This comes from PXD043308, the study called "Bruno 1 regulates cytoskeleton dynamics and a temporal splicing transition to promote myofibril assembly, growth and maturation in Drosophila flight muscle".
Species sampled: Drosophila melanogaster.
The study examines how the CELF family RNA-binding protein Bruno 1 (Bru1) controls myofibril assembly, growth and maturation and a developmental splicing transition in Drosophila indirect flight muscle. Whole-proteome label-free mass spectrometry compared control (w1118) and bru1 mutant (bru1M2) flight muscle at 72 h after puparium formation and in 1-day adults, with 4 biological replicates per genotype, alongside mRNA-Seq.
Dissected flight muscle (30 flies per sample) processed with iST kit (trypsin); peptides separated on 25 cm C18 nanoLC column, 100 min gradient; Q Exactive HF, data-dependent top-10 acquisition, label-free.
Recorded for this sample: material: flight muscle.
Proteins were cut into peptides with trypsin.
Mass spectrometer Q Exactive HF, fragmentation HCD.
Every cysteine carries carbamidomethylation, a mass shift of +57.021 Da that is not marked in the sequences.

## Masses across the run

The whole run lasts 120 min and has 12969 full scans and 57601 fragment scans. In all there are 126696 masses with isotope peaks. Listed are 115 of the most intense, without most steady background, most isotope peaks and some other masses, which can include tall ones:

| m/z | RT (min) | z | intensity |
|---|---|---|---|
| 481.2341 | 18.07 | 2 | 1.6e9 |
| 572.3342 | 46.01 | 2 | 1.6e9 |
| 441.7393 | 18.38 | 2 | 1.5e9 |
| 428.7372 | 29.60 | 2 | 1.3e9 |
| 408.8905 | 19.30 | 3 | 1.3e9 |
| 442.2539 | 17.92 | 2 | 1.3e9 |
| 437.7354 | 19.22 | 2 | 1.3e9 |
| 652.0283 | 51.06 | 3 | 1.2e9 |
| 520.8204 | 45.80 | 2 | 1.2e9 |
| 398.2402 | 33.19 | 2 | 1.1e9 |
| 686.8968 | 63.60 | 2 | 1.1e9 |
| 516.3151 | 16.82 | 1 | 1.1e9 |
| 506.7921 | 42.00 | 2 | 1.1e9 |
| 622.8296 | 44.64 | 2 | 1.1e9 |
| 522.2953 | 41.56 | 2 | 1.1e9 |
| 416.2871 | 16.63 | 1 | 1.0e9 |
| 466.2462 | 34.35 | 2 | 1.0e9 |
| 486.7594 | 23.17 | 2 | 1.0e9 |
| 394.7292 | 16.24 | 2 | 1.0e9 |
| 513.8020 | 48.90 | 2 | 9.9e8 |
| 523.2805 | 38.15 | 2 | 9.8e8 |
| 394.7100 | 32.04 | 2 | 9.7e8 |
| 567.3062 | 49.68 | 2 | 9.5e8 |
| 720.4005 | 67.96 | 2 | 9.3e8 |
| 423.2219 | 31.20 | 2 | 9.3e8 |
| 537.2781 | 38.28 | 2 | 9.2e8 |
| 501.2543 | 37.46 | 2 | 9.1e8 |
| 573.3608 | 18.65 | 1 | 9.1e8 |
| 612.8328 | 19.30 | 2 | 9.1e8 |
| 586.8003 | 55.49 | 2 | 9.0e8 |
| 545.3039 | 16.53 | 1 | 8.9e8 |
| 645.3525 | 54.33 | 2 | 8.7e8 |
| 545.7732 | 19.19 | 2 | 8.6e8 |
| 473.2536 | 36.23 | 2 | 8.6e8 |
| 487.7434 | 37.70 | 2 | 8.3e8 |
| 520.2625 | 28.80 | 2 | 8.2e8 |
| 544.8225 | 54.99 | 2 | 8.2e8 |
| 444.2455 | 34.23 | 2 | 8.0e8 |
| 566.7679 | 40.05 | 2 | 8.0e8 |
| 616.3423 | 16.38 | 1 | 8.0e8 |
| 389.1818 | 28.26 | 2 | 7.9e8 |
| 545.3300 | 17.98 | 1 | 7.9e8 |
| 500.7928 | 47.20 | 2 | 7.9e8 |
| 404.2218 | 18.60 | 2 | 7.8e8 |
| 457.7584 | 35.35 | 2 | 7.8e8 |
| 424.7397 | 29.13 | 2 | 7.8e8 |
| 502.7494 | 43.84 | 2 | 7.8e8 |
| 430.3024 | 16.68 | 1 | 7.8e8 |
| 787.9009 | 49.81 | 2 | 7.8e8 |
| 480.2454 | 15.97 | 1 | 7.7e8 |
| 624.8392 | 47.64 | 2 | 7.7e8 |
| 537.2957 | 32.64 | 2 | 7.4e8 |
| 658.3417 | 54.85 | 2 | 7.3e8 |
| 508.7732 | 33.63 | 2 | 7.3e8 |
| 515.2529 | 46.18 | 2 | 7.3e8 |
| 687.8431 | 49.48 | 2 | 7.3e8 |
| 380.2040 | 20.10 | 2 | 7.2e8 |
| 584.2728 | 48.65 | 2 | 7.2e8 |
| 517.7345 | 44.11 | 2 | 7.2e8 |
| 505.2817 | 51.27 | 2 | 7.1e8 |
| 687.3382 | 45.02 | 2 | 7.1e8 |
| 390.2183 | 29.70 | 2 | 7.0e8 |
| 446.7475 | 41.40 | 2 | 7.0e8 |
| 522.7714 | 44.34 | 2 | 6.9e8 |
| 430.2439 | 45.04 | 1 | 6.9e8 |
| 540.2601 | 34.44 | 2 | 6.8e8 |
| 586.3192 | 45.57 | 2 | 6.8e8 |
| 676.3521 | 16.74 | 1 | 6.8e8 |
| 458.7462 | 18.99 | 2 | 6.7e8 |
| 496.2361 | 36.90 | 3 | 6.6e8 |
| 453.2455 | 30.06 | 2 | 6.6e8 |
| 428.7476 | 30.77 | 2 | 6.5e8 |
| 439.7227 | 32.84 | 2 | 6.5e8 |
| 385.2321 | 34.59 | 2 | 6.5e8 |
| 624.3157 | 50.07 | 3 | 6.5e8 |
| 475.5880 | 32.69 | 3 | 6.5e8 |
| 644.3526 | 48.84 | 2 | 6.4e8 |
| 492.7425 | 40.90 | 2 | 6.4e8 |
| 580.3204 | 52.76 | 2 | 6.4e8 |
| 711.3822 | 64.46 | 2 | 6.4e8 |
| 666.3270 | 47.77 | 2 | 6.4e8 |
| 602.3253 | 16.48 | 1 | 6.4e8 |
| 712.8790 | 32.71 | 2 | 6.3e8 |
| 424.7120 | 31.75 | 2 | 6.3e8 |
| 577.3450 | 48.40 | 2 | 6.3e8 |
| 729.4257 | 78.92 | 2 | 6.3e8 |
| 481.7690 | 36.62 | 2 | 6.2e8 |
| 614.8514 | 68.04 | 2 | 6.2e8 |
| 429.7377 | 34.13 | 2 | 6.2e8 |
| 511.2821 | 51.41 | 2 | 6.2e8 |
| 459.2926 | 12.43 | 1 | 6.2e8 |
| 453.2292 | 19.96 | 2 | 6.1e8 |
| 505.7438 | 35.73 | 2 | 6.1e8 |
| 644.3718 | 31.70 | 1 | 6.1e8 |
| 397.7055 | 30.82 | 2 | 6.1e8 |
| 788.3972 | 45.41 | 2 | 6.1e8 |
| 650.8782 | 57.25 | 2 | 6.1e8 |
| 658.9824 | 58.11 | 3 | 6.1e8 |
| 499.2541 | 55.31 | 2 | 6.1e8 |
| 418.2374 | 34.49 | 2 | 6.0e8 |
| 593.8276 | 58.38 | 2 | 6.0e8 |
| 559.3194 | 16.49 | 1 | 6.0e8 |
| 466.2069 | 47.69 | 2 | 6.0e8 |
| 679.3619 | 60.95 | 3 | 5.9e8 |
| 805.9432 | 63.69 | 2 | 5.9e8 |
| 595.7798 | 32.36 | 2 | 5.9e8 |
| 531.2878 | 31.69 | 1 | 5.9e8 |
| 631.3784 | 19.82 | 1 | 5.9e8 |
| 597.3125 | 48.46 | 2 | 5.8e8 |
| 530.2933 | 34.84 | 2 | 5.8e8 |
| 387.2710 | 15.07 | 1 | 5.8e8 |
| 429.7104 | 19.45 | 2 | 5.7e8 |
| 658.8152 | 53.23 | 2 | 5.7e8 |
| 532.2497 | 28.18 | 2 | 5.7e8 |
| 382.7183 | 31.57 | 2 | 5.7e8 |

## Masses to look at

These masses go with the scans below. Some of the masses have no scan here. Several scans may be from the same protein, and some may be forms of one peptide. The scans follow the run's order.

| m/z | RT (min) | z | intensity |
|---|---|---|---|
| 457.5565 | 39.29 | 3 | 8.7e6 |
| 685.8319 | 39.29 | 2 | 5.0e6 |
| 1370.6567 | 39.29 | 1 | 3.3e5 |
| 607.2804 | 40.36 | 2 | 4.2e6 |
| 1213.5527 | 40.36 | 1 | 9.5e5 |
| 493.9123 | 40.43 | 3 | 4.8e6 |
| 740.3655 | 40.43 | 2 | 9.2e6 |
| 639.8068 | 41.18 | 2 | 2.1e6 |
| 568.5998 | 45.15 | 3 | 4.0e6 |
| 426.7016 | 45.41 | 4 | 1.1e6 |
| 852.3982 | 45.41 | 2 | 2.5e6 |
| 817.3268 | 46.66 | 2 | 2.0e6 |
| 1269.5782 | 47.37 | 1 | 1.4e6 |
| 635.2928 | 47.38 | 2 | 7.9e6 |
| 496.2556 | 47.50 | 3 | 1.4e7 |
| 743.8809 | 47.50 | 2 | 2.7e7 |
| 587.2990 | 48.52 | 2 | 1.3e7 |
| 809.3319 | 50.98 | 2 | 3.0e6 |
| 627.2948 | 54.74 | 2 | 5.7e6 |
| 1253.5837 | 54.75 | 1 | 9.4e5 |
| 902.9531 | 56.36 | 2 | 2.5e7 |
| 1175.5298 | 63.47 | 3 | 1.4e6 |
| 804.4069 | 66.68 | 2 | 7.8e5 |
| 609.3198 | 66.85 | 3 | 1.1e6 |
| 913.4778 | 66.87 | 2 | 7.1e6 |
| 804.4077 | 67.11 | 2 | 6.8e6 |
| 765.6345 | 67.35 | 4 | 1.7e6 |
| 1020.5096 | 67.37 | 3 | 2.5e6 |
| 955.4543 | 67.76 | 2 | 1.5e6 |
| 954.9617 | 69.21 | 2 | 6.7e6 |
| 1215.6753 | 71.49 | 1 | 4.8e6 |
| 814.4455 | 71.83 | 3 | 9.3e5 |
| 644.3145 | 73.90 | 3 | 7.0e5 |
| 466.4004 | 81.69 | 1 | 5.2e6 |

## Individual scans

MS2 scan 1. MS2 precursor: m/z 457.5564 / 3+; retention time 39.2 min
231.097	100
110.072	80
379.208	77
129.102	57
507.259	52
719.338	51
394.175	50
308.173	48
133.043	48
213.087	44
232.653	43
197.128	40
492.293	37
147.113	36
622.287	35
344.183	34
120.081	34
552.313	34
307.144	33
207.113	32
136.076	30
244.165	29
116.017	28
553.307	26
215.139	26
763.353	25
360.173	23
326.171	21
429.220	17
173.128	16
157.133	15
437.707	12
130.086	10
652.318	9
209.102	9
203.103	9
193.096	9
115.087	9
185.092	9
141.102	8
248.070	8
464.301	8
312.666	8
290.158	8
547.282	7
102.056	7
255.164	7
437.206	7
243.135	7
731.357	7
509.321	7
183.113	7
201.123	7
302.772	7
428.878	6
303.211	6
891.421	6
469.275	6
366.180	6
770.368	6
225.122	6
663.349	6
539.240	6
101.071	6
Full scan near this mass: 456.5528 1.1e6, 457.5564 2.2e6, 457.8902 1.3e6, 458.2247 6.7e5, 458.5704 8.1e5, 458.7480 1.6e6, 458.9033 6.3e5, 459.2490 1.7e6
Match: AVHALCPDLSCK
Confidence: high
Not ruled out: none
From: Bent, isoform I (bt, L0MN91)
Interpreted peaks: 110.07: H immonium | 129.10: y1-H2O | 130.09: y1-NH3 | 133.04: C(cam) immonium | 147.11: y1 | 290.16: b3-H2O | 307.14: y2 | 308.17: b3 | 326.17: int. PDL | 360.17: y6++ | 379.21: b4 | 394.18: y3 | 464.30: a5 | 492.29: b5 | 507.26: y4 | 622.29: y5 | 652.32: b6 | 719.34: y6

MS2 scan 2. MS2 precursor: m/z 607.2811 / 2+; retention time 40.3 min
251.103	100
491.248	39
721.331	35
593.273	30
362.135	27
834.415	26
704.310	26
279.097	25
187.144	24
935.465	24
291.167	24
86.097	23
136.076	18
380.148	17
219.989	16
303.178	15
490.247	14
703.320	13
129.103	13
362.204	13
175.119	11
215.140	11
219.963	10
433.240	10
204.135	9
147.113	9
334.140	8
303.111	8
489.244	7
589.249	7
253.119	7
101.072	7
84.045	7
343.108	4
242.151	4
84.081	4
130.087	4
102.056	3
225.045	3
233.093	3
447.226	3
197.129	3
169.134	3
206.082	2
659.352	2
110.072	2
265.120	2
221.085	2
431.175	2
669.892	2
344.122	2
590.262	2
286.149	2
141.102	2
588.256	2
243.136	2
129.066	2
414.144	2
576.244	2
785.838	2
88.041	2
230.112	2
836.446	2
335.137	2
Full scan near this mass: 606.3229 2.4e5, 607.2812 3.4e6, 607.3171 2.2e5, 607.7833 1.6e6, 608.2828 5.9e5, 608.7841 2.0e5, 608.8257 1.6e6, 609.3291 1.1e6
Match: DYTLQCAASGK
Confidence: high
Not ruled out: none
From: Bent, isoform I (bt, L0MN91)
Interpreted peaks: 84.05: Q-NH3 immonium | 84.08: K-NH3 immonium | 86.10: L/I immonium | 88.04: a1 | 101.07: Q immonium | 129.10: y1-H2O | 130.09: y1-NH3 | 136.08: Y immonium | 147.11: y1 | 187.14: int. TL-CO | 197.13: int. TL-H2O | 204.14: y2 | 215.14: int. TL | 230.11: int. AAS | 242.15: int. LQ | 251.10: a2 | 265.12: int. YT | 279.10: b2 | 291.17: y3 | 303.11: int. CAA | 362.14: b3-H2O | 362.20: y4 | 380.15: b3 | 431.18: int. QCAA | 433.24: y5 | 576.24: y6-NH3 | 593.27: y6 | 703.32: y7-H2O | 704.31: y7-NH3 | 721.33: y7 | 834.42: y8 | 935.47: y9

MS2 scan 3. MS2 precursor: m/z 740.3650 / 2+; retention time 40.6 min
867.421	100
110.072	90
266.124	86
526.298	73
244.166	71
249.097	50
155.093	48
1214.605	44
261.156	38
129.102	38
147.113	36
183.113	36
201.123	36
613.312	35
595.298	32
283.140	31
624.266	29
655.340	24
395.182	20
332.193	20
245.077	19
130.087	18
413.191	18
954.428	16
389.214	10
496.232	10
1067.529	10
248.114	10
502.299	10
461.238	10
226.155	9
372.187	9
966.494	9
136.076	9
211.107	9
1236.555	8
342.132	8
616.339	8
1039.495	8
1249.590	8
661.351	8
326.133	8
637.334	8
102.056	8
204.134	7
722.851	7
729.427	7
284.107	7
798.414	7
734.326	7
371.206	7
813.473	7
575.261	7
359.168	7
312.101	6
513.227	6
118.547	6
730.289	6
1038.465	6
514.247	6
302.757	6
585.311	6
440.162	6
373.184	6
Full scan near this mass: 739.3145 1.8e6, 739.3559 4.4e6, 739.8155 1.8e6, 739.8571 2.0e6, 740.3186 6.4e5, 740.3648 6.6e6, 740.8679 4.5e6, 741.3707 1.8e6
Match: HQFTVPDEPGQPK
Confidence: high
Not ruled out: none
From: Bent, isoform I (bt, L0MN91)
Interpreted peaks: 102.06: E immonium | 110.07: H immonium | 129.10: y1-H2O | 130.09: y1-NH3 | 147.11: y1 | 183.11: int. TV-H2O | 201.12: int. TV | 226.16: y2-H2O | 244.17: y2 | 245.08: int. DE | 248.11: b2-H2O | 249.10: b2-NH3 | 266.12: b2 | 283.14: int. PGQ | 342.13: int. PDE | 395.18: b3-H2O | 413.19: b3 | 496.23: b4-H2O | 514.25: b4 | 526.30: y5 | 585.31: a5 | 595.30: b5-H2O | 613.31: b5 | 624.27: int. PDEPGQ | 637.33: y6-H2O | 655.34: y6 | 867.42: y8 | 954.43: b8 | 966.49: y9 | 1067.53: y10 | 1214.61: y11 | 1236.56: b11
Probable co-eluting peptide: EVDEQM(+15.99)LNIQNK [z=2] - 261.16: y2 | 389.21: y3 | 502.30: y4 | 616.34: y5 | 729.43: y6

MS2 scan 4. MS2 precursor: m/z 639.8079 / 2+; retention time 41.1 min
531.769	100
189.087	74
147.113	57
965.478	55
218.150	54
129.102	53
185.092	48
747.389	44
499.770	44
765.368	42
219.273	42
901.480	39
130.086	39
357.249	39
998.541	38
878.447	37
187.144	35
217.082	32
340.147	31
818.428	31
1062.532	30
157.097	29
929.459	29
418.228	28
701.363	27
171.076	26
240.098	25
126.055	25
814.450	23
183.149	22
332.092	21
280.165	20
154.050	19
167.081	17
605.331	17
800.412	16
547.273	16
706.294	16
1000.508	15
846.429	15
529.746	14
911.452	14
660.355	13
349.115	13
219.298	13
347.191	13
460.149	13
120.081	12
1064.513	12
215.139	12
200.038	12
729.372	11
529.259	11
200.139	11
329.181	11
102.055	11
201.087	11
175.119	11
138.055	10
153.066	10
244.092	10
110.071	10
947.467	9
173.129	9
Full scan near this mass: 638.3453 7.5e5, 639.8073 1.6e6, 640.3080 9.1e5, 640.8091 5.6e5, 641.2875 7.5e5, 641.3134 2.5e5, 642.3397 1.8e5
Match: SEPSLCTM(+15.99)PIK
Confidence: high
Not ruled out: none
From: Bent, isoform I (bt, L0MN91)
Interpreted peaks: 102.06: E immonium | 129.10: y1-H2O | 130.09: y1-NH3 | 147.11: y1 | 189.09: a2 | 217.08: b2 | 357.25: y3 | 499.77: y9-CH4SO++ | 531.77: y9++ | 605.33: y5 | 701.36: y6-CH4SO | 706.29: int. PSLCTM(+15.99) | 765.37: y6 | 814.45: y7-CH4SO | 878.45: y7 | 901.48: y8-CH4SO | 947.47: y8-H2O | 965.48: y8 | 1062.53: y9

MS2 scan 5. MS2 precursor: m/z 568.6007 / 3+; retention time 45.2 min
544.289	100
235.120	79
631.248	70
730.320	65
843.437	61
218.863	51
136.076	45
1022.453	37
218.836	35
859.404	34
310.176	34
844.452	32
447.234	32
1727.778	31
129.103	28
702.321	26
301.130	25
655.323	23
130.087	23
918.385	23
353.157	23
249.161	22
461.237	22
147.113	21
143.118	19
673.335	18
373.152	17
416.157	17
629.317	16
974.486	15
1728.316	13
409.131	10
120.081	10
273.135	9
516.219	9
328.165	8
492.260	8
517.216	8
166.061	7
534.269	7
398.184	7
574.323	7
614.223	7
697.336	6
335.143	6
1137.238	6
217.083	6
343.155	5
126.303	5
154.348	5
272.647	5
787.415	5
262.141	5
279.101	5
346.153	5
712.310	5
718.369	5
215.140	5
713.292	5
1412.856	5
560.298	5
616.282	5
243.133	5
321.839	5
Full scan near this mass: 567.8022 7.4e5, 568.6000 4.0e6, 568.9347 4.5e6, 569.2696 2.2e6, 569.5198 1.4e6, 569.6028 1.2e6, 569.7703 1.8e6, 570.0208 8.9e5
Match: NTHYDVMGLEPHYK
Confidence: high
Not ruled out: none
From: Bent, isoform I (bt, L0MN91)
Interpreted peaks: 129.10: y1-H2O | 130.09: y1-NH3 | 136.08: Y immonium | 147.11: y1 | 215.14: int. LE-CO | 235.12: int. PH | 243.13: int. LE | 272.65: y4++ | 273.14: int. HY-CO | 301.13: int. HY | 310.18: y2 | 328.17: y5-H2O++ | 335.14: b3-H2O | 353.16: b3 | 398.18: int. PHY | 416.16: int. HYD | 447.23: y3 | 516.22: b4 | 544.29: y4 | 614.22: b5-NH3 | 631.25: b5 | 655.32: y5-H2O | 673.34: y5 | 702.32: a6 | 712.31: b6-H2O | 713.29: b6-NH3 | 730.32: b6 | 843.44: y7 | 918.39: b8 | 974.49: y8

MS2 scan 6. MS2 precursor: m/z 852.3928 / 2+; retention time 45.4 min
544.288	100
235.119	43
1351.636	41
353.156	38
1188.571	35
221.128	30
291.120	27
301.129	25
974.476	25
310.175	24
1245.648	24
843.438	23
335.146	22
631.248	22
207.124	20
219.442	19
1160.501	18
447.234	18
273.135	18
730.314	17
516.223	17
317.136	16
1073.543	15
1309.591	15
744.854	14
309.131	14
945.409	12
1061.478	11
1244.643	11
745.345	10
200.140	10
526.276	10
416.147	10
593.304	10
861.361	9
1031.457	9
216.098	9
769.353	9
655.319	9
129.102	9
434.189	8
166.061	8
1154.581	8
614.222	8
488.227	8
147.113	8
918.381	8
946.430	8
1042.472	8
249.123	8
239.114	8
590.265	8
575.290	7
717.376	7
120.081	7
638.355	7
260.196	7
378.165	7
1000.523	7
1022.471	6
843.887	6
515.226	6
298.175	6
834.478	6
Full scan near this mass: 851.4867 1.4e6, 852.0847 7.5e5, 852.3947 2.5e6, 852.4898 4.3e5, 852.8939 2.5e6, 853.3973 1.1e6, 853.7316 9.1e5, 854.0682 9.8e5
The same neutral mass as scan 5, in a different charge state and at about the same time. Shared peaks include scan 5's b6, b8, y1, y2, y3, y4, y7 and y8.
Match: NTHYDVMGLEPHYK
Confidence: high
Not ruled out: none
From: Bent, isoform I (bt, L0MN91)
Interpreted peaks: 129.10: y1-H2O | 147.11: y1 | 207.12: int. PH-CO | 216.10: b2 | 235.12: int. PH | 239.11: int. TH | 273.14: int. HY-CO | 301.13: int. HY | 310.18: y2 | 335.15: b3-H2O | 353.16: b3 | 378.17: int. YDV | 447.23: y3 | 488.23: a4 | 515.23: int. HYDV | 516.22: b4 | 526.28: y4-H2O | 544.29: y4 | 614.22: b5-NH3 | 631.25: b5 | 655.32: y5-H2O | 730.31: b6 | 744.85: y12++ | 843.44: y7 | 843.89: p-NH3++ | 861.36: b7 | 918.38: b8 | 974.48: y8 | 1031.46: b9 | 1073.54: y9 | 1160.50: b10 | 1188.57: y10 | 1351.64: y11

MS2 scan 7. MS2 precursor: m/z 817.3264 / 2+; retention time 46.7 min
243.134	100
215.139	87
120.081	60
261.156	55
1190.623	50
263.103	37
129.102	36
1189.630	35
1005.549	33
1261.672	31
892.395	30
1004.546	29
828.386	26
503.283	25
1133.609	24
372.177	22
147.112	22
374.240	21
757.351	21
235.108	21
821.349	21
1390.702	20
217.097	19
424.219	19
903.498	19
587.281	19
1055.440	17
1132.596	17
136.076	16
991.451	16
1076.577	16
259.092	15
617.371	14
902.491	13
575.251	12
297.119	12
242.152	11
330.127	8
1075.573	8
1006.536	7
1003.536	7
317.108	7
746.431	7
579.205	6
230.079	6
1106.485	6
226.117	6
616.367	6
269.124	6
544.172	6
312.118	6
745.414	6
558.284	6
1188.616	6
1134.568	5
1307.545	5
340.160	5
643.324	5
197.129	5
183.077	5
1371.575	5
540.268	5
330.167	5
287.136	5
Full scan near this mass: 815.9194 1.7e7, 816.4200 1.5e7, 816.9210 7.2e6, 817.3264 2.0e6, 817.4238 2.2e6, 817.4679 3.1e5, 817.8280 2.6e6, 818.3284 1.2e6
Match: FDSNDYASM(+15.99)YYNK
Confidence: high
Not ruled out: none
From: Bent, isoform I (bt, L0MN91)
Interpreted peaks: 120.08: F immonium | 129.10: y1-H2O | 136.08: Y immonium | 147.11: y1 | 235.11: a2 | 261.16: y2 | 263.10: b2 | 317.11: int. DSN | 424.22: y3 | 579.21: b5 | 587.28: y4 | 757.35: y6-CH4SO | 821.35: y6 | 828.39: y7-CH4SO | 892.40: y7 | 991.45: y8-CH4SO | 1055.44: y8 | 1106.49: y9-CH4SO | 1307.55: y11-CH4SO
Probable co-eluting peptide: LEEAGGATSAQIELNK [z=2] - 243.13: b2 | 372.18: b3 | 374.24: y3 | 503.28: y4 | 616.37: y5 | 902.49: y8 | 1003.54: y9 | 1188.62: y12

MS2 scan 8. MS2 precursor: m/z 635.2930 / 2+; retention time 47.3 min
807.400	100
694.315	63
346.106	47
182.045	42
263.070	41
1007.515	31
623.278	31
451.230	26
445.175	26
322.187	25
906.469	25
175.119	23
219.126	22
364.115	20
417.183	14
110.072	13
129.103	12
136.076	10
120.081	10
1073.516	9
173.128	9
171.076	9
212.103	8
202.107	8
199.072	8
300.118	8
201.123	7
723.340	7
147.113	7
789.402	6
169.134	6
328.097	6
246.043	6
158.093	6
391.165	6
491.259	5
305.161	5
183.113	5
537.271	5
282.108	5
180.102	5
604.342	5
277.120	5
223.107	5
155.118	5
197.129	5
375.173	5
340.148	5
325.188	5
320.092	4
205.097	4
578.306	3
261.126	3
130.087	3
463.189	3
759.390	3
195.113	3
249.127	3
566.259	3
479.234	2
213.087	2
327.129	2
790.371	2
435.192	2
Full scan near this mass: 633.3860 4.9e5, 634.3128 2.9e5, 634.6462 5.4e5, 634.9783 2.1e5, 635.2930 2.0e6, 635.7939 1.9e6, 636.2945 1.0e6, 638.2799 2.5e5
Match: DM(+15.99)TVIAGDEFR
Confidence: high
Not ruled out: none
From: Bent, isoform I (bt, L0MN91)
Interpreted peaks: 120.08: F immonium | 158.09: y1-NH3 | 173.13: int. TV-CO | 175.12: y1 | 183.11: int. TV-H2O | 199.07: b2-CH4SO | 201.12: int. TV | 263.07: b2 | 277.12: int. EF | 300.12: b3-CH4SO | 305.16: y2-NH3 | 322.19: y2 | 346.11: b3-H2O | 364.12: b3 | 435.19: a4 | 445.18: b4-H2O | 451.23: y3 | 463.19: b4 | 566.26: y4 | 623.28: y5 | 694.32: y6 | 790.37: y7-NH3 | 807.40: y7 | 906.47: y8 | 1007.52: y9

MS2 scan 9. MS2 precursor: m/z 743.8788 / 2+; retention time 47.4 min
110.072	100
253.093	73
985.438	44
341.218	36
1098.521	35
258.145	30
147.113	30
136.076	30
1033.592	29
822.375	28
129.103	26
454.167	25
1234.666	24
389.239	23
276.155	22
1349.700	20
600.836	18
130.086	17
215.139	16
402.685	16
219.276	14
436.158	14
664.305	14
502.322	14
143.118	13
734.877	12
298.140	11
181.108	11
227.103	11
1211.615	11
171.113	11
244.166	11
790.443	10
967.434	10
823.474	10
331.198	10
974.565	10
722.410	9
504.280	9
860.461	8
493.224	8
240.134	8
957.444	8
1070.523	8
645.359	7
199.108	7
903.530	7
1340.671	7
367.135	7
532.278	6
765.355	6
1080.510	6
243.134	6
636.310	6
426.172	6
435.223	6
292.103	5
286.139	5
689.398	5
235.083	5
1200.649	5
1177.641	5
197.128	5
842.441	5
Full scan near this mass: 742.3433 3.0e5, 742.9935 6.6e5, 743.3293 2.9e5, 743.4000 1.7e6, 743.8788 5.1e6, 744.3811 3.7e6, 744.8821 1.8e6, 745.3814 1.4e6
Match: HDGGSPITGYIIEK
Confidence: high
Not ruled out: none
From: Bent, isoform I (bt, L0MN91)
Interpreted peaks: 110.07: H immonium | 129.10: y1-H2O | 130.09: y1-NH3 | 136.08: Y immonium | 147.11: y1 | 197.13: int. IT-H2O | 215.14: int. IT | 235.08: b2-H2O | 243.13: int. IE | 253.09: b2 | 258.15: y2-H2O | 276.16: y2 | 292.10: b3-H2O | 367.14: b4 | 389.24: y3 | 402.69: b9-H2O++ | 426.17: a5 | 435.22: int. ITGY | 436.16: b5-H2O | 454.17: b5 | 493.22: b10++ | 502.32: y4 | 532.28: int. PITGY | 636.31: a7 | 645.36: int. PITGYI | 664.31: b7 | 722.41: y6 | 734.88: p-H2O++ | 765.36: b8 | 822.38: b9 | 957.44: a10 | 967.43: b10-H2O | 985.44: b10 | 1033.59: y9 | 1070.52: a11 | 1080.51: b11-H2O | 1098.52: b11 | 1177.64: y11 | 1211.62: b12 | 1234.67: y12 | 1349.70: y13
Probable co-eluting peptide: GLDPEALTGKYPPK [z=2] - 171.11: b2 | 244.17: y2 | 286.14: b3 | 341.22: y3 | 504.28: y4 | 689.40: y6 | 790.44: y7 | 903.53: y8 | 974.57: y9

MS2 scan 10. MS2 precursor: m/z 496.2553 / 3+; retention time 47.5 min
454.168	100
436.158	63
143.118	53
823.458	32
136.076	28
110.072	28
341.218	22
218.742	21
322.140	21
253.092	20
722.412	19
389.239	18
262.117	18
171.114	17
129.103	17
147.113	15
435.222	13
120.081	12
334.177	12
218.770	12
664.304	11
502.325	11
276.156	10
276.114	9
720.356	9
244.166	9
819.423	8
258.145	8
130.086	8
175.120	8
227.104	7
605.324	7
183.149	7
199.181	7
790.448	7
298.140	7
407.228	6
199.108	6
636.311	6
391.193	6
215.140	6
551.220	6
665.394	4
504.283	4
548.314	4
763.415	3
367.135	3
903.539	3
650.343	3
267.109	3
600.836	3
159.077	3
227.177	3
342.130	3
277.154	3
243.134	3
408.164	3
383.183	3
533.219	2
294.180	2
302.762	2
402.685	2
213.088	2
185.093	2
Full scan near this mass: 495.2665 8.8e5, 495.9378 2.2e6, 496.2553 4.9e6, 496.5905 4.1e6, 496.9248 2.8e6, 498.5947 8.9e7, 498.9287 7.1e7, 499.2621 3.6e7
Same neutral mass as scan 9, in a different charge state and at about the same time. Shared peaks include scan 9's b4, b5, b7, y1, y2, y3, y4 and y6.
Match: HDGGSPITGYIIEK
Confidence: high
Not ruled out: none
From: Bent, isoform I (bt, L0MN91)
Interpreted peaks: 110.07: H immonium | 129.10: y1-H2O | 130.09: y1-NH3 | 136.08: Y immonium | 147.11: y1 | 159.08: int. TG | 185.09: int. SP | 199.18: int. II-CO | 215.14: int. IT | 227.18: int. II | 243.13: int. IE | 253.09: b2 | 258.15: y2-H2O | 267.11: b6-H2O++ | 276.11: b6++ | 276.16: y2 | 277.15: int. YI | 322.14: int. TGY | 334.18: int. GYI | 367.14: b4 | 383.18: b8++ | 389.24: y3 | 402.69: b9-H2O++ | 435.22: int. ITGY | 436.16: b5-H2O | 454.17: b5 | 502.33: y4 | 551.22: b6 | 636.31: a7 | 664.30: b7 | 665.39: y5 | 722.41: y6 | 823.46: y7

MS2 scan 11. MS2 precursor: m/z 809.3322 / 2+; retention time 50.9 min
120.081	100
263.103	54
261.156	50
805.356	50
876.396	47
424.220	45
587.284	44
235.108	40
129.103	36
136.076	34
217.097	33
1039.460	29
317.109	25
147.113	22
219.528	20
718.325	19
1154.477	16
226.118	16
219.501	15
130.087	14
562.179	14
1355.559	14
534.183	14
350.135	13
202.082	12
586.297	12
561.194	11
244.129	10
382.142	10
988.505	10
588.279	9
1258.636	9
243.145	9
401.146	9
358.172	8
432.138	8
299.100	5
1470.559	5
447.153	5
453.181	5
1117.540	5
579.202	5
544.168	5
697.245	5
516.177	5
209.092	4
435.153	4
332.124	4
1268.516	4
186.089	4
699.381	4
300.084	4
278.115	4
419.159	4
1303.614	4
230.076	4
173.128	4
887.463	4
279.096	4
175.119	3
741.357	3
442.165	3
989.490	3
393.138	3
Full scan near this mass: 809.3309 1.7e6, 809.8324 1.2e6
Relative to scan 7, the neutral mass is about 15.99 Da lighter. Recurring here: scan 7's b2, b5, y1, y2, y3 and y4. Moved by the same mass: scan 7's y6 to 805.36, y7 to 876.40, y8 to 1039.46.
Match: FDSNDYASMYYNK
Confidence: high
Not ruled out: none
From: Bent, isoform I (bt, L0MN91)
Interpreted peaks: 120.08: F immonium | 129.10: y1-H2O | 130.09: y1-NH3 | 136.08: Y immonium | 147.11: y1 | 202.08: int. SN | 230.08: int. ND | 235.11: a2 | 243.15: y2-H2O | 244.13: y2-NH3 | 261.16: y2 | 263.10: b2 | 278.12: int. YN | 279.10: int. DY | 299.10: int. DSN-H2O | 317.11: int. DSN | 332.12: b3-H2O | 350.14: b3 | 382.14: int. SMY | 424.22: y3 | 432.14: int. DSND | 447.15: b4-NH3 | 453.18: int. YASM | 561.19: b5-H2O | 562.18: b5-NH3 | 579.20: b5 | 587.28: y4 | 718.33: y5 | 805.36: y6 | 876.40: y7 | 1039.46: y8 | 1154.48: y9 | 1268.52: y10 | 1355.56: y11

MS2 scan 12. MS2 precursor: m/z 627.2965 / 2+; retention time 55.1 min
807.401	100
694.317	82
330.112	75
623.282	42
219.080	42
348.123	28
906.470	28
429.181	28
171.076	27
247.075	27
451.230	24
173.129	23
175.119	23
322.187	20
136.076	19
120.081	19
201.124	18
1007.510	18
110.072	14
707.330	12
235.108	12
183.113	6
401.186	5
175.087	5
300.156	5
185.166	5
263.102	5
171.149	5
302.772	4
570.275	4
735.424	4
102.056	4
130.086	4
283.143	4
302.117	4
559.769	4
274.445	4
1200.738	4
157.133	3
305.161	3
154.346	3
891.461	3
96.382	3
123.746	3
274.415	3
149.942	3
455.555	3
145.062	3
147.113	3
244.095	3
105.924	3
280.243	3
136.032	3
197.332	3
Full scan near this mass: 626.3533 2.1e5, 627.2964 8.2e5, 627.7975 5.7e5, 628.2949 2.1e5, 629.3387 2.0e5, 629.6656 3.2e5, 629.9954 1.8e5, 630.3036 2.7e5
Against scan 8, the neutral mass is about 15.99 Da lighter. The peaks in common include that scan's y1, y2, y3, y5, y6, y7, y8 and y9. Moved by the same mass: that scan's b2 to 247.08, b3 to 348.12.
Match: DMTVIAGDEFR
Confidence: high
Not ruled out: none
From: Bent, isoform I (bt, L0MN91)
Interpreted peaks: 102.06: E immonium | 120.08: F immonium | 173.13: int. TV-CO | 175.12: y1 | 183.11: int. TV-H2O | 201.12: int. TV | 219.08: a2 | 244.10: int. AGD | 247.08: b2 | 305.16: y2-NH3 | 322.19: y2 | 330.11: b3-H2O | 348.12: b3 | 429.18: b4-H2O | 451.23: y3 | 623.28: y5 | 694.32: y6 | 807.40: y7 | 906.47: y8 | 1007.51: y9

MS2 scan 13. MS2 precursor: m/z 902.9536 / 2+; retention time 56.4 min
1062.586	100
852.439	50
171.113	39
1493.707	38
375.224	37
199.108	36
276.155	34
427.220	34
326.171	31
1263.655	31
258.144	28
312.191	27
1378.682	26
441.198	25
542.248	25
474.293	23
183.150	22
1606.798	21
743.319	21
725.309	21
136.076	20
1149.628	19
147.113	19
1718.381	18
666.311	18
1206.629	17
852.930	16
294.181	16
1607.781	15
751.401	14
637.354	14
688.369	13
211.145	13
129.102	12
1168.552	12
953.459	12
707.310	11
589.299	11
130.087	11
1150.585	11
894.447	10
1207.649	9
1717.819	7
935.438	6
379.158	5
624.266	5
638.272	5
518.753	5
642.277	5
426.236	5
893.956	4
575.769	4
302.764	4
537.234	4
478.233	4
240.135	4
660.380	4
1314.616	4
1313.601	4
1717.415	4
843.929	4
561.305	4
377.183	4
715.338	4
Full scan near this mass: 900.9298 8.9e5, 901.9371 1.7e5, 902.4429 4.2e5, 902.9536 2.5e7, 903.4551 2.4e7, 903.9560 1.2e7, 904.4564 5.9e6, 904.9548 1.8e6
Match: TPLDDGGSPITNYVVEK
Confidence: high
Not ruled out: none
From: Bent, isoform I (bt, L0MN91)
Interpreted peaks: 129.10: y1-H2O | 130.09: y1-NH3 | 136.08: Y immonium | 147.11: y1 | 171.11: a2 | 183.15: int. PL-CO | 199.11: b2 | 211.15: int. PL | 258.14: y2-H2O | 276.16: y2 | 294.18: b3-H2O | 312.19: b3 | 326.17: int. PLD | 375.22: y3 | 377.18: int. NYV | 379.16: int. TNY | 426.24: int. PITN | 427.22: b4 | 441.20: int. PLDD | 474.29: y4 | 478.23: int. TNYV | 542.25: b5 | 589.30: int. PITNY | 637.35: y5 | 638.27: b7-H2O | 688.37: int. PITNYV | 725.31: b8-H2O | 743.32: b8 | 751.40: y6 | 852.44: y7 | 893.96: p-H2O++ | 894.45: p-NH3++ | 935.44: b10-H2O | 953.46: b10 | 1062.59: y9 | 1149.63: y10 | 1168.55: b12 | 1206.63: y11 | 1263.66: y12 | 1313.60: b13-H2O | 1378.68: y13 | 1493.71: y14 | 1606.80: y15

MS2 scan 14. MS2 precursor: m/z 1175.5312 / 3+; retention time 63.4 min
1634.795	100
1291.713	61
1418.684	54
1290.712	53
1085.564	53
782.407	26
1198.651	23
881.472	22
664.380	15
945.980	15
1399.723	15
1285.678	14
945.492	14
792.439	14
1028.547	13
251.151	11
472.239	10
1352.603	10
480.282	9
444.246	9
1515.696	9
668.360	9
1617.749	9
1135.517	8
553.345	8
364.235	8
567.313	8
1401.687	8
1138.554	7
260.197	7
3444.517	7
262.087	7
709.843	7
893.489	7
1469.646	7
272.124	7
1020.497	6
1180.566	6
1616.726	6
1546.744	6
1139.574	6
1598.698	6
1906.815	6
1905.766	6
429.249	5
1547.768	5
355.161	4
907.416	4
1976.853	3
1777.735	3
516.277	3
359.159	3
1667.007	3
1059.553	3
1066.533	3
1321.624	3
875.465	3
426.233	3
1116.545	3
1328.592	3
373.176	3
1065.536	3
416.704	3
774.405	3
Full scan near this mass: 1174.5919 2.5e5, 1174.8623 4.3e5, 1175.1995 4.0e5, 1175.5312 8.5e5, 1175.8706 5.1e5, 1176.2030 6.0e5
Match: LHISNVQTGDDGDYTCEAM(+15.99)NSLGFVNTSGYLK at M+2
Confidence: high
Not ruled out: none
From: Bent, isoform I (bt, L0MN91)
Interpreted peaks: 251.15: b2 | 260.20: y2 | 262.09: int. TC | 364.24: b3 | 480.28: y4 | 567.31: y5 | 664.38: b6 | 668.36: y6 | 782.41: y7 | 792.44: b7 | 875.47: b8-H2O | 881.47: y8 | 893.49: b8 | 1028.55: y9 | 1065.54: b10 | 1066.53: b10 isotope | 1085.56: y10 | 1180.57: b11 | 1198.65: y11 | 1285.68: y12 | 1352.60: b13 | 1399.72: y13 | 1469.65: b27-H2O++ | 1515.70: b14 | 1546.74: y14 | 1598.70: b15-H2O | 1616.73: b15 | 1976.85: b18

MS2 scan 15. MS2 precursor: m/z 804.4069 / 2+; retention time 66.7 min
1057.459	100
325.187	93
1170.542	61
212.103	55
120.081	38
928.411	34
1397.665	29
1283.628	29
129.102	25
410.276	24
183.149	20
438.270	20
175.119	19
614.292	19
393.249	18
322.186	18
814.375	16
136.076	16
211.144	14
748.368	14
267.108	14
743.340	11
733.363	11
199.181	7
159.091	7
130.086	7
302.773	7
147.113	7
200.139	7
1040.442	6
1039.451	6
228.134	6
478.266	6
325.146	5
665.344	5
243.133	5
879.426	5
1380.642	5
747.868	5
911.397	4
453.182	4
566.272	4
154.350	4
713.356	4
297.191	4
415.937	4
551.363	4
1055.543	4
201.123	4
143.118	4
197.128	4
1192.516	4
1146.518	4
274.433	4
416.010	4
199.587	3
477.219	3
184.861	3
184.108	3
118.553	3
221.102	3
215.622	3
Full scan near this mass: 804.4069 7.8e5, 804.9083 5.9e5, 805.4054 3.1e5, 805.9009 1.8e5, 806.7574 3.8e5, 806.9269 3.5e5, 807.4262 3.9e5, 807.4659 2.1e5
Match: IPNLIENAEYEFR
Confidence: high
Not ruled out: none
From: Bent, isoform I (bt, L0MN91)
Interpreted peaks: 120.08: F immonium | 136.08: Y immonium | 175.12: y1 | 183.15: a2 | 184.11: int. PN-CO | 200.14: int. NL-CO | 211.14: b2 | 212.10: int. PN | 228.13: int. NL | 243.13: int. IE | 297.19: a3 | 322.19: y2 | 325.19: b3 | 410.28: a4 | 438.27: b4 | 614.29: y4 | 743.34: y5 | 747.87: y12++ | 814.38: y6 | 911.40: y7-NH3 | 928.41: y7 | 1039.45: y8-H2O | 1040.44: y8-NH3 | 1057.46: y8 | 1170.54: y9 | 1283.63: y10 | 1380.64: y11-NH3 | 1397.67: y11

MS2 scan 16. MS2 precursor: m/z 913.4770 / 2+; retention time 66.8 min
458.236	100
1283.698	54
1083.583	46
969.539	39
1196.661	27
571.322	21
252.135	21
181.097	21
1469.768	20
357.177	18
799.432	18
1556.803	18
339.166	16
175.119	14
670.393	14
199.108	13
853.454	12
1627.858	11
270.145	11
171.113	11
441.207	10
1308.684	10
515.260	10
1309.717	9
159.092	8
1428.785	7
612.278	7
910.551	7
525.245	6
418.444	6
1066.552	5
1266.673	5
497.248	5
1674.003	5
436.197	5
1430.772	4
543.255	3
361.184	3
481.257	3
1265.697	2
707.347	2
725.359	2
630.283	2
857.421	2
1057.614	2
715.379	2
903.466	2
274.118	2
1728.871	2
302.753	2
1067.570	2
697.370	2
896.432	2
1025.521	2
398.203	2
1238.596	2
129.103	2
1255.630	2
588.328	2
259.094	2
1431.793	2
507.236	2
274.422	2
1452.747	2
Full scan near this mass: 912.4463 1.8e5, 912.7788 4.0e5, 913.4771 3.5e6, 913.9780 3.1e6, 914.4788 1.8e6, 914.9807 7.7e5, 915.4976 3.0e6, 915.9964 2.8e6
Match: PTASWSLNGLEVIPGER
Confidence: high
Not ruled out: none
From: Bent, isoform I (bt, L0MN91)
Interpreted peaks: 159.09: W immonium | 171.11: a2 | 175.12: y1 | 181.10: b2-H2O | 199.11: b2 | 252.14: b3-H2O | 270.15: b3 | 274.12: int. SW | 339.17: b4-H2O | 357.18: b4 | 361.18: y3 | 441.21: y4-NH3 | 458.24: y4 | 515.26: a5 | 525.25: b5-H2O | 543.26: b5 | 571.32: y5 | 612.28: b6-H2O | 630.28: b6 | 670.39: y6 | 725.36: b7-H2O | 799.43: y7 | 857.42: b8 | 896.43: b9-H2O | 969.54: y9 | 1066.55: y10-NH3 | 1083.58: y10 | 1196.66: y11 | 1238.60: b12-NH3 | 1255.63: b12 | 1265.70: y12-H2O | 1266.67: y12-NH3 | 1283.70: y12 | 1452.75: y13-NH3 | 1469.77: y13 | 1556.80: y14 | 1627.86: y15 | 1728.87: y16

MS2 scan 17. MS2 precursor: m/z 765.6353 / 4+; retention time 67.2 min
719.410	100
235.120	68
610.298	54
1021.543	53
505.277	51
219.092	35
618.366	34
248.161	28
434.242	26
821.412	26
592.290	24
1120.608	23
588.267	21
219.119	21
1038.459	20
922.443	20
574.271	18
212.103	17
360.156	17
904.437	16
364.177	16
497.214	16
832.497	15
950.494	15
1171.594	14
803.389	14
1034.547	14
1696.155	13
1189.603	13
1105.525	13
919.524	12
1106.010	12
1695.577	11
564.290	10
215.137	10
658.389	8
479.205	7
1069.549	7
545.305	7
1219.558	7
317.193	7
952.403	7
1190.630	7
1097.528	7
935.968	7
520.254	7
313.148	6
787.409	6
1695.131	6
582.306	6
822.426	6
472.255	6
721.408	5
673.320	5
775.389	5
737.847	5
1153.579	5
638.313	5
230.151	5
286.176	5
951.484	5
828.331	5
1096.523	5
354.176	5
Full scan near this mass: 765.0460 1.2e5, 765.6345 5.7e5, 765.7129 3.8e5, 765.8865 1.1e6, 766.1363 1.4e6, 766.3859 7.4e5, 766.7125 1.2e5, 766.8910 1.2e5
Match: HPFDIPNTPGIPHGIDSTEDSITIAWTK
Confidence: high
Not ruled out: none
From: Bent, isoform I (bt, L0MN91)
Interpreted peaks: 212.10: int. PN | 215.14: int. IT | 230.15: y2-H2O | 235.12: b2 | 248.16: y2 | 286.18: int. TIA | 354.18: b6++ | 360.16: int. PFD | 364.18: b3-H2O | 434.24: y3 | 472.26: int. TIAW | 479.21: b4-H2O | 497.21: b4 | 505.28: y4 | 520.25: int. PHGID | 582.31: y10++ | 592.29: b5-H2O | 610.30: b5 | 618.37: y5 | 719.41: y6 | 803.39: b7-H2O | 832.50: y7 | 904.44: b8-H2O | 919.52: y8 | 922.44: b8 | 935.97: y17++ | 1034.55: y9 | 1069.55: y20++ | 1105.53: b21-H2O++ | 1106.01: b21-NH3++ | 1171.59: b11-H2O | 1189.60: b11

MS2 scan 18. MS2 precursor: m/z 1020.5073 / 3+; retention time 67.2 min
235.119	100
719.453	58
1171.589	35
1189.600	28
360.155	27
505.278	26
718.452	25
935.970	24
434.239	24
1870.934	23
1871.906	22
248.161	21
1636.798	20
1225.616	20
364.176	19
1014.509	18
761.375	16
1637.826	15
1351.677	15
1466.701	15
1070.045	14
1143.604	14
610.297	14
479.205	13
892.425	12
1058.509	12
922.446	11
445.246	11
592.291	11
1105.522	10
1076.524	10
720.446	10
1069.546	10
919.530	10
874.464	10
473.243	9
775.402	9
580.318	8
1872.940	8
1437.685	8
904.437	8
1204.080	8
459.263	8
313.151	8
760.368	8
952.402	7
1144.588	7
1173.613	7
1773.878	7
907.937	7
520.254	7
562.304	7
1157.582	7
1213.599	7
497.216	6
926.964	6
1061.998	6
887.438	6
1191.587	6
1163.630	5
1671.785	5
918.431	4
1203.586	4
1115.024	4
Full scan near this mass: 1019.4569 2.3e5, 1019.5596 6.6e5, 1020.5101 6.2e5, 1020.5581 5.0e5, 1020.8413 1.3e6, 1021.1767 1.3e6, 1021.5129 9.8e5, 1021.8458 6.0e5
The same neutral mass as scan 17, at another charge and at about the same time. Shared peaks include that scan's b8, b11, y2, y3, y4, y8, y17++ and y20++.
Match: HPFDIPNTPGIPHGIDSTEDSITIAWTK
Confidence: high
Not ruled out: none
From: Bent, isoform I (bt, L0MN91)
Interpreted peaks: 235.12: b2 | 248.16: y2 | 313.15: int. PNT | 360.16: int. PFD | 364.18: b3-H2O | 434.24: y3 | 473.24: int. PFDI | 479.21: b4-H2O | 497.22: b4 | 505.28: y4 | 520.25: int. PHGID | 592.29: b5-H2O | 610.30: b5 | 887.44: y16++ | 904.44: b8-H2O | 919.53: y8 | 922.45: b8 | 926.96: y17-H2O++ | 935.97: y17++ | 1014.51: p-H2O+++ | 1058.51: b10-H2O | 1062.00: b20-H2O++ | 1069.55: y20++ | 1070.05: y20++ isotope | 1076.52: b10 | 1105.52: b21-H2O++ | 1171.59: b11-H2O | 1189.60: b11 | 1225.62: y23++ | 1351.68: y12 | 1466.70: y13 | 1636.80: y15 | 1773.88: y16 | 1870.93: y17

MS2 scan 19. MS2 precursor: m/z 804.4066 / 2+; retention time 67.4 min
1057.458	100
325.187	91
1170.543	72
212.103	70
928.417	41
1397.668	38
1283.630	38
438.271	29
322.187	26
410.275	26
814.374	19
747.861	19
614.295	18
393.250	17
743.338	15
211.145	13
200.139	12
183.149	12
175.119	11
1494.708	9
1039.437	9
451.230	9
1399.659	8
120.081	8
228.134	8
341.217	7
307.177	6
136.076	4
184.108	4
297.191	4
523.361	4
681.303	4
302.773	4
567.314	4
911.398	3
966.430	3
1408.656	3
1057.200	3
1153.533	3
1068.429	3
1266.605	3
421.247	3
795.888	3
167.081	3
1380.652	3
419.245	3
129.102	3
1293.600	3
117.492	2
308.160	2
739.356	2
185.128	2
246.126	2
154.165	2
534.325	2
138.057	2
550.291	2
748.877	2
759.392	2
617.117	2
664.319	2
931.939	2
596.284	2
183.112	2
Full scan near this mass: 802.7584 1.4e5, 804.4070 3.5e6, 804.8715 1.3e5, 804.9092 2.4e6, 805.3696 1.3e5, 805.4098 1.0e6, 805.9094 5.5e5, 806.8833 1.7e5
The same precursor as scan 15. The peaks in common include that scan's y5, y6, y7, y8, y9, y10, y11 and y12++.
Match: IPNLIENAEYEFR
Confidence: high
Not ruled out: none
From: Bent, isoform I (bt, L0MN91)
Interpreted peaks: 120.08: F immonium | 136.08: Y immonium | 175.12: y1 | 183.15: a2 | 184.11: int. PN-CO | 200.14: int. NL-CO | 211.15: b2 | 212.10: int. PN | 228.13: int. NL | 297.19: a3 | 307.18: b3-H2O | 308.16: b3-NH3 | 322.19: y2 | 325.19: b3 | 341.22: int. NLI | 410.28: a4 | 421.25: b4-NH3 | 438.27: b4 | 451.23: y3 | 534.33: b5-NH3 | 567.31: int. PNLIE | 596.28: y4-H2O | 614.30: y4 | 739.36: y12-NH3++ | 743.34: y5 | 747.86: y12++ | 795.89: p-NH3++ | 814.37: y6 | 911.40: y7-NH3 | 928.42: y7 | 1057.46: y8 | 1170.54: y9 | 1266.61: y10-NH3 | 1283.63: y10 | 1380.65: y11-NH3 | 1397.67: y11

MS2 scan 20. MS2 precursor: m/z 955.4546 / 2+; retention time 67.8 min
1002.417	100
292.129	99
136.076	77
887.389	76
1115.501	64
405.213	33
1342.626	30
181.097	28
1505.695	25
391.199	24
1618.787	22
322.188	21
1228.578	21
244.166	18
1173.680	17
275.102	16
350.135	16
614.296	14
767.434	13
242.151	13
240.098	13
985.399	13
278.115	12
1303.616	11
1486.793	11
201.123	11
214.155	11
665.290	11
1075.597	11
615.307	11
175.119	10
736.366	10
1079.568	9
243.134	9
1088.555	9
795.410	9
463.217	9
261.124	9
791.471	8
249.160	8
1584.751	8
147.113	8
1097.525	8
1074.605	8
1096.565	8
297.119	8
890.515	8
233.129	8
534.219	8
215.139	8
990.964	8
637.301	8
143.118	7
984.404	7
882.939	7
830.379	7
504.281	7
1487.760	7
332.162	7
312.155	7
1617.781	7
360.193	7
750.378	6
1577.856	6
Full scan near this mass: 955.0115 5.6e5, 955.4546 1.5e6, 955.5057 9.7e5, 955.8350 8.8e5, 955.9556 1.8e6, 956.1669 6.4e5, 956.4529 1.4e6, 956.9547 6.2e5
Match: YQLYNLIN(+0.98)GSEYEFR
Confidence: high
Not ruled out: none
From: Bent, isoform I (bt, L0MN91)
Interpreted peaks: 136.08: Y immonium | 175.12: y1 | 214.16: int. QL-CO | 242.15: int. QL | 275.10: b2-NH3 | 278.12: int. YN | 292.13: b2 | 322.19: y2 | 391.20: int. LYN | 405.21: b3 | 504.28: int. LYNL | 614.30: y4 | 665.29: b5-NH3 | 795.41: b6 | 887.39: y7 | 984.40: y8-H2O | 985.40: y8-NH3 | 1002.42: y8 | 1115.50: y9 | 1228.58: y10 | 1342.63: y11 | 1505.70: y12 | 1618.79: y13

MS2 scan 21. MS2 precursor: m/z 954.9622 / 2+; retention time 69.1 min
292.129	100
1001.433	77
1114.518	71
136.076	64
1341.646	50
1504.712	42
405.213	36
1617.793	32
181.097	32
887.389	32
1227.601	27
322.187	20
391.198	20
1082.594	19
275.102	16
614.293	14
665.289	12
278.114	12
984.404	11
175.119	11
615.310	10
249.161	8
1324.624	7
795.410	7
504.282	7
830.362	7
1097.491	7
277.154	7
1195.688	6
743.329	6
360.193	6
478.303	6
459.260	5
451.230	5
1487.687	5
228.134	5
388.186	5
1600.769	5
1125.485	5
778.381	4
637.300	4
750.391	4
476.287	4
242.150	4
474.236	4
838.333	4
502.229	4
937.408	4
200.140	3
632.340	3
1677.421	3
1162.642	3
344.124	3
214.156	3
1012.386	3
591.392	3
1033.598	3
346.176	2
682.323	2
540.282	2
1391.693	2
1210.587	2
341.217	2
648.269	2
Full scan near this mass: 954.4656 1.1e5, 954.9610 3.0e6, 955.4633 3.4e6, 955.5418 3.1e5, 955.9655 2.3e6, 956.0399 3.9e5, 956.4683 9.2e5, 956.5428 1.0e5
Compared with scan 20, the neutral mass is about 0.98 Da lighter. The peaks in common include that scan's b2, b3, b6, y1, y2, y4 and y7. Shifted by that mass: that scan's y8 to 1001.43, y9 to 1114.52, y10 to 1227.60, y11 to 1341.65, y12 to 1504.71.
Match: YQLYNLINGSEYEFR
Confidence: high
Not ruled out: none
From: Bent, isoform I (bt, L0MN91)
Interpreted peaks: 136.08: Y immonium | 175.12: y1 | 200.14: int. NL-CO | 214.16: int. QL-CO | 228.13: int. NL | 242.15: int. QL | 249.16: int. LY-CO | 275.10: b2-NH3 | 277.15: int. LY | 278.11: int. YN | 292.13: b2 | 322.19: y2 | 341.22: int. NLI | 388.19: b3-NH3 | 391.20: int. LYN | 405.21: b3 | 451.23: y3 | 504.28: int. LYNL | 614.29: y4 | 665.29: b5-NH3 | 682.32: b5 | 778.38: b6-NH3 | 795.41: b6 | 830.36: y6 | 887.39: y7 | 984.40: y8-NH3 | 1001.43: y8 | 1097.49: y9-NH3 | 1114.52: y9 | 1227.60: y10 | 1324.62: y11-NH3 | 1341.65: y11 | 1487.69: y12-NH3 | 1504.71: y12 | 1600.77: y13-NH3 | 1617.79: y13

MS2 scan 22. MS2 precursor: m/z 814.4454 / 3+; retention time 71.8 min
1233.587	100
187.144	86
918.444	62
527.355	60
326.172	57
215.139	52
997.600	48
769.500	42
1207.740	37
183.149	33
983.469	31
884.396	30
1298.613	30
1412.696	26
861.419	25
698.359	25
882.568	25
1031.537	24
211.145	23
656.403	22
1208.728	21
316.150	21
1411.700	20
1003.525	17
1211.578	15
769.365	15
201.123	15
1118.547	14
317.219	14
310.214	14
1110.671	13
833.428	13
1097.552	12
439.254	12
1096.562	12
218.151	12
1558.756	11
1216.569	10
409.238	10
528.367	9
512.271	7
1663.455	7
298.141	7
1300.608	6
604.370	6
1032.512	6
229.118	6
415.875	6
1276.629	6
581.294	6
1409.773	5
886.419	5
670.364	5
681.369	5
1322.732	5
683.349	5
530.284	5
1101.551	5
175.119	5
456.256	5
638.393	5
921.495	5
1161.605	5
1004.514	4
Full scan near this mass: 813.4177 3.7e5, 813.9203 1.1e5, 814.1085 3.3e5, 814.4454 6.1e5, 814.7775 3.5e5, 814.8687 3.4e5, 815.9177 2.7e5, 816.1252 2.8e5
Match: VRAENQYGLSDPLDIIEPIVAK at M+1
Confidence: high
Not ruled out: none
From: Bent, isoform I (bt, L0MN91)
Interpreted peaks: 183.15: int. PL-CO | 201.12: y2-NH3 | 211.15: int. PL | 218.15: y2 | 229.12: int. LD | 298.14: int. LSD-H2O | 310.21: int. PIV | 316.15: int. LSD | 317.22: y3 | 326.17: int. DPL | 439.25: int. PLDI | 456.26: b4 | 527.36: y5 | 604.37: y11++ | 638.39: y6-H2O | 656.40: y6 | 670.36: a6 | 698.36: b6 | 833.43: a7 | 861.42: b7 | 882.57: y8 | 918.44: b8 | 997.60: y9 | 1031.54: b9 | 1101.55: b10-NH3 | 1110.67: y10 | 1118.55: b10 | 1207.74: y11 | 1216.57: b11-NH3 | 1233.59: b11 | 1409.77: y13 | 1558.76: b14

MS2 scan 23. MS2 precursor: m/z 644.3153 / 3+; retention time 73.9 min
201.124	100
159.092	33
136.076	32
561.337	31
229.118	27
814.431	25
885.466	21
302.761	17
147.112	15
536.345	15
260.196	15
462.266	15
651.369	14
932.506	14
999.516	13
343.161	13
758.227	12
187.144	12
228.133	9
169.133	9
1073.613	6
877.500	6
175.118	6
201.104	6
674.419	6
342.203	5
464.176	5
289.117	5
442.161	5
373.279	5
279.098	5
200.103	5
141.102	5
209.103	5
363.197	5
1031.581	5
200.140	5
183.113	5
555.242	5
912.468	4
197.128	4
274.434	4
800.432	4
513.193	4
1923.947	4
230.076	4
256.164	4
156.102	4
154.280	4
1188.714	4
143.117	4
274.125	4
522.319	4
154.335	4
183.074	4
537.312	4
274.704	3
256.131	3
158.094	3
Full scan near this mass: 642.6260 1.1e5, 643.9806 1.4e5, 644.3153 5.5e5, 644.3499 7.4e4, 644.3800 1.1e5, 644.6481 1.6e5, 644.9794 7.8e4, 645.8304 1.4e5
Match: DILNDSSWNAYDYIIK at M+1
Confidence: high
Not ruled out: none
From: Bent, isoform I (bt, L0MN91)
Interpreted peaks: 136.08: Y immonium | 147.11: y1 | 159.09: W immonium | 187.14: y3++ | 200.14: int. LN-CO | 201.12: a2 | 228.13: int. LN | 229.12: b2 | 230.08: int. ND | 260.20: y2 | 279.10: int. YD | 342.20: b3 | 343.16: int. LND | 373.28: y3 | 442.16: int. YDY | 464.18: int. NAYD | 513.19: int. AYDY | 536.35: y4 | 555.24: int. YDYI | 651.37: y5 | 814.43: y6 | 885.47: y7 | 999.52: y8

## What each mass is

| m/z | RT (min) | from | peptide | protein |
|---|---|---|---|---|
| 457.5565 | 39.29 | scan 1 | AVHALCPDLSCK | Bent, isoform I (L0MN91) |
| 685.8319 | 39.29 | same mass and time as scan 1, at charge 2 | AVHALCPDLSCK | Bent, isoform I (L0MN91) |
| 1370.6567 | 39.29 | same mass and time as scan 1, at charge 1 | AVHALCPDLSCK | Bent, isoform I (L0MN91) |
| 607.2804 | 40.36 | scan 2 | DYTLQCAASGK | Bent, isoform I (L0MN91) |
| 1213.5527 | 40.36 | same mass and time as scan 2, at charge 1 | DYTLQCAASGK | Bent, isoform I (L0MN91) |
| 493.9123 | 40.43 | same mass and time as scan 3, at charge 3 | HQFTVPDEPGQPK | Bent, isoform I (L0MN91) |
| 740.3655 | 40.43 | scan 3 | HQFTVPDEPGQPK | Bent, isoform I (L0MN91) |
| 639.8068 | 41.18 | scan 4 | SEPSLCTM(+15.99)PIK | Bent, isoform I (L0MN91) |
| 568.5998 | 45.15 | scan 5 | NTHYDVMGLEPHYK | Bent, isoform I (L0MN91) |
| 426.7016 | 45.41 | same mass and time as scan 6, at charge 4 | NTHYDVMGLEPHYK | Bent, isoform I (L0MN91) |
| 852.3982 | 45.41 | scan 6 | NTHYDVMGLEPHYK | Bent, isoform I (L0MN91) |
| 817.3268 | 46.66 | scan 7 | FDSNDYASM(+15.99)YYNK | Bent, isoform I (L0MN91) |
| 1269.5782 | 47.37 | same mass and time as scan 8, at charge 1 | DM(+15.99)TVIAGDEFR | Bent, isoform I (L0MN91) |
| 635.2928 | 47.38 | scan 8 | DM(+15.99)TVIAGDEFR | Bent, isoform I (L0MN91) |
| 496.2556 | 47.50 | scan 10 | HDGGSPITGYIIEK | Bent, isoform I (L0MN91) |
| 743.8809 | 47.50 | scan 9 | HDGGSPITGYIIEK | Bent, isoform I (L0MN91) |
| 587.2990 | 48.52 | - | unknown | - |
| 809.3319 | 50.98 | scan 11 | FDSNDYASMYYNK | Bent, isoform I (L0MN91) |
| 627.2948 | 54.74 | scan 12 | DMTVIAGDEFR | Bent, isoform I (L0MN91) |
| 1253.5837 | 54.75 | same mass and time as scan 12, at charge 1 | DMTVIAGDEFR | Bent, isoform I (L0MN91) |
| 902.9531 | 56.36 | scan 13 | TPLDDGGSPITNYVVEK | Bent, isoform I (L0MN91) |
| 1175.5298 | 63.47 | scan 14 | LHISNVQTGDDGDYTCEAM(+15.99)NSLGFVNTSGYLK at M+2 | Bent, isoform I (L0MN91) |
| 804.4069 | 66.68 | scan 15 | IPNLIENAEYEFR | Bent, isoform I (L0MN91) |
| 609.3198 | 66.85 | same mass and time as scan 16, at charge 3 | PTASWSLNGLEVIPGER | Bent, isoform I (L0MN91) |
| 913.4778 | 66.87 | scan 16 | PTASWSLNGLEVIPGER | Bent, isoform I (L0MN91) |
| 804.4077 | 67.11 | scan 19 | IPNLIENAEYEFR | Bent, isoform I (L0MN91) |
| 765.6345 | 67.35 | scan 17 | HPFDIPNTPGIPHGIDSTEDSITIAWTK | Bent, isoform I (L0MN91) |
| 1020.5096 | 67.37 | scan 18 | HPFDIPNTPGIPHGIDSTEDSITIAWTK | Bent, isoform I (L0MN91) |
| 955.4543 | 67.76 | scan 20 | YQLYNLIN(+0.98)GSEYEFR | Bent, isoform I (L0MN91) |
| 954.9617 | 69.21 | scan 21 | YQLYNLINGSEYEFR | Bent, isoform I (L0MN91) |
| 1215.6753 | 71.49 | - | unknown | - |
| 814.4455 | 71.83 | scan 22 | VRAENQYGLSDPLDIIEPIVAK at M+1 | Bent, isoform I (L0MN91) |
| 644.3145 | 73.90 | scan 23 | DILNDSSWNAYDYIIK at M+1 | Bent, isoform I (L0MN91) |
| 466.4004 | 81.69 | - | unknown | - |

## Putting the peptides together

- Scans 1, 2, 3, 4, 5, 6, 7, 8, 9, 10, 11, 12, 13, 14, 15, 16, 17, 18, 19, 20, 21, 22 and 23: 16 peptides of Bent, isoform I (bt, L0MN91). These scans cover residues 6682-6709, 6712-6725, 6736-6760, 6798-6808, 6819-6835, 6838-6850, 6906-6922, 6938-6951, 6956-6990, 7023-7038, 7042-7056, 7167-7177, 7203-7213 and 7245-7276 of its 8866 residues.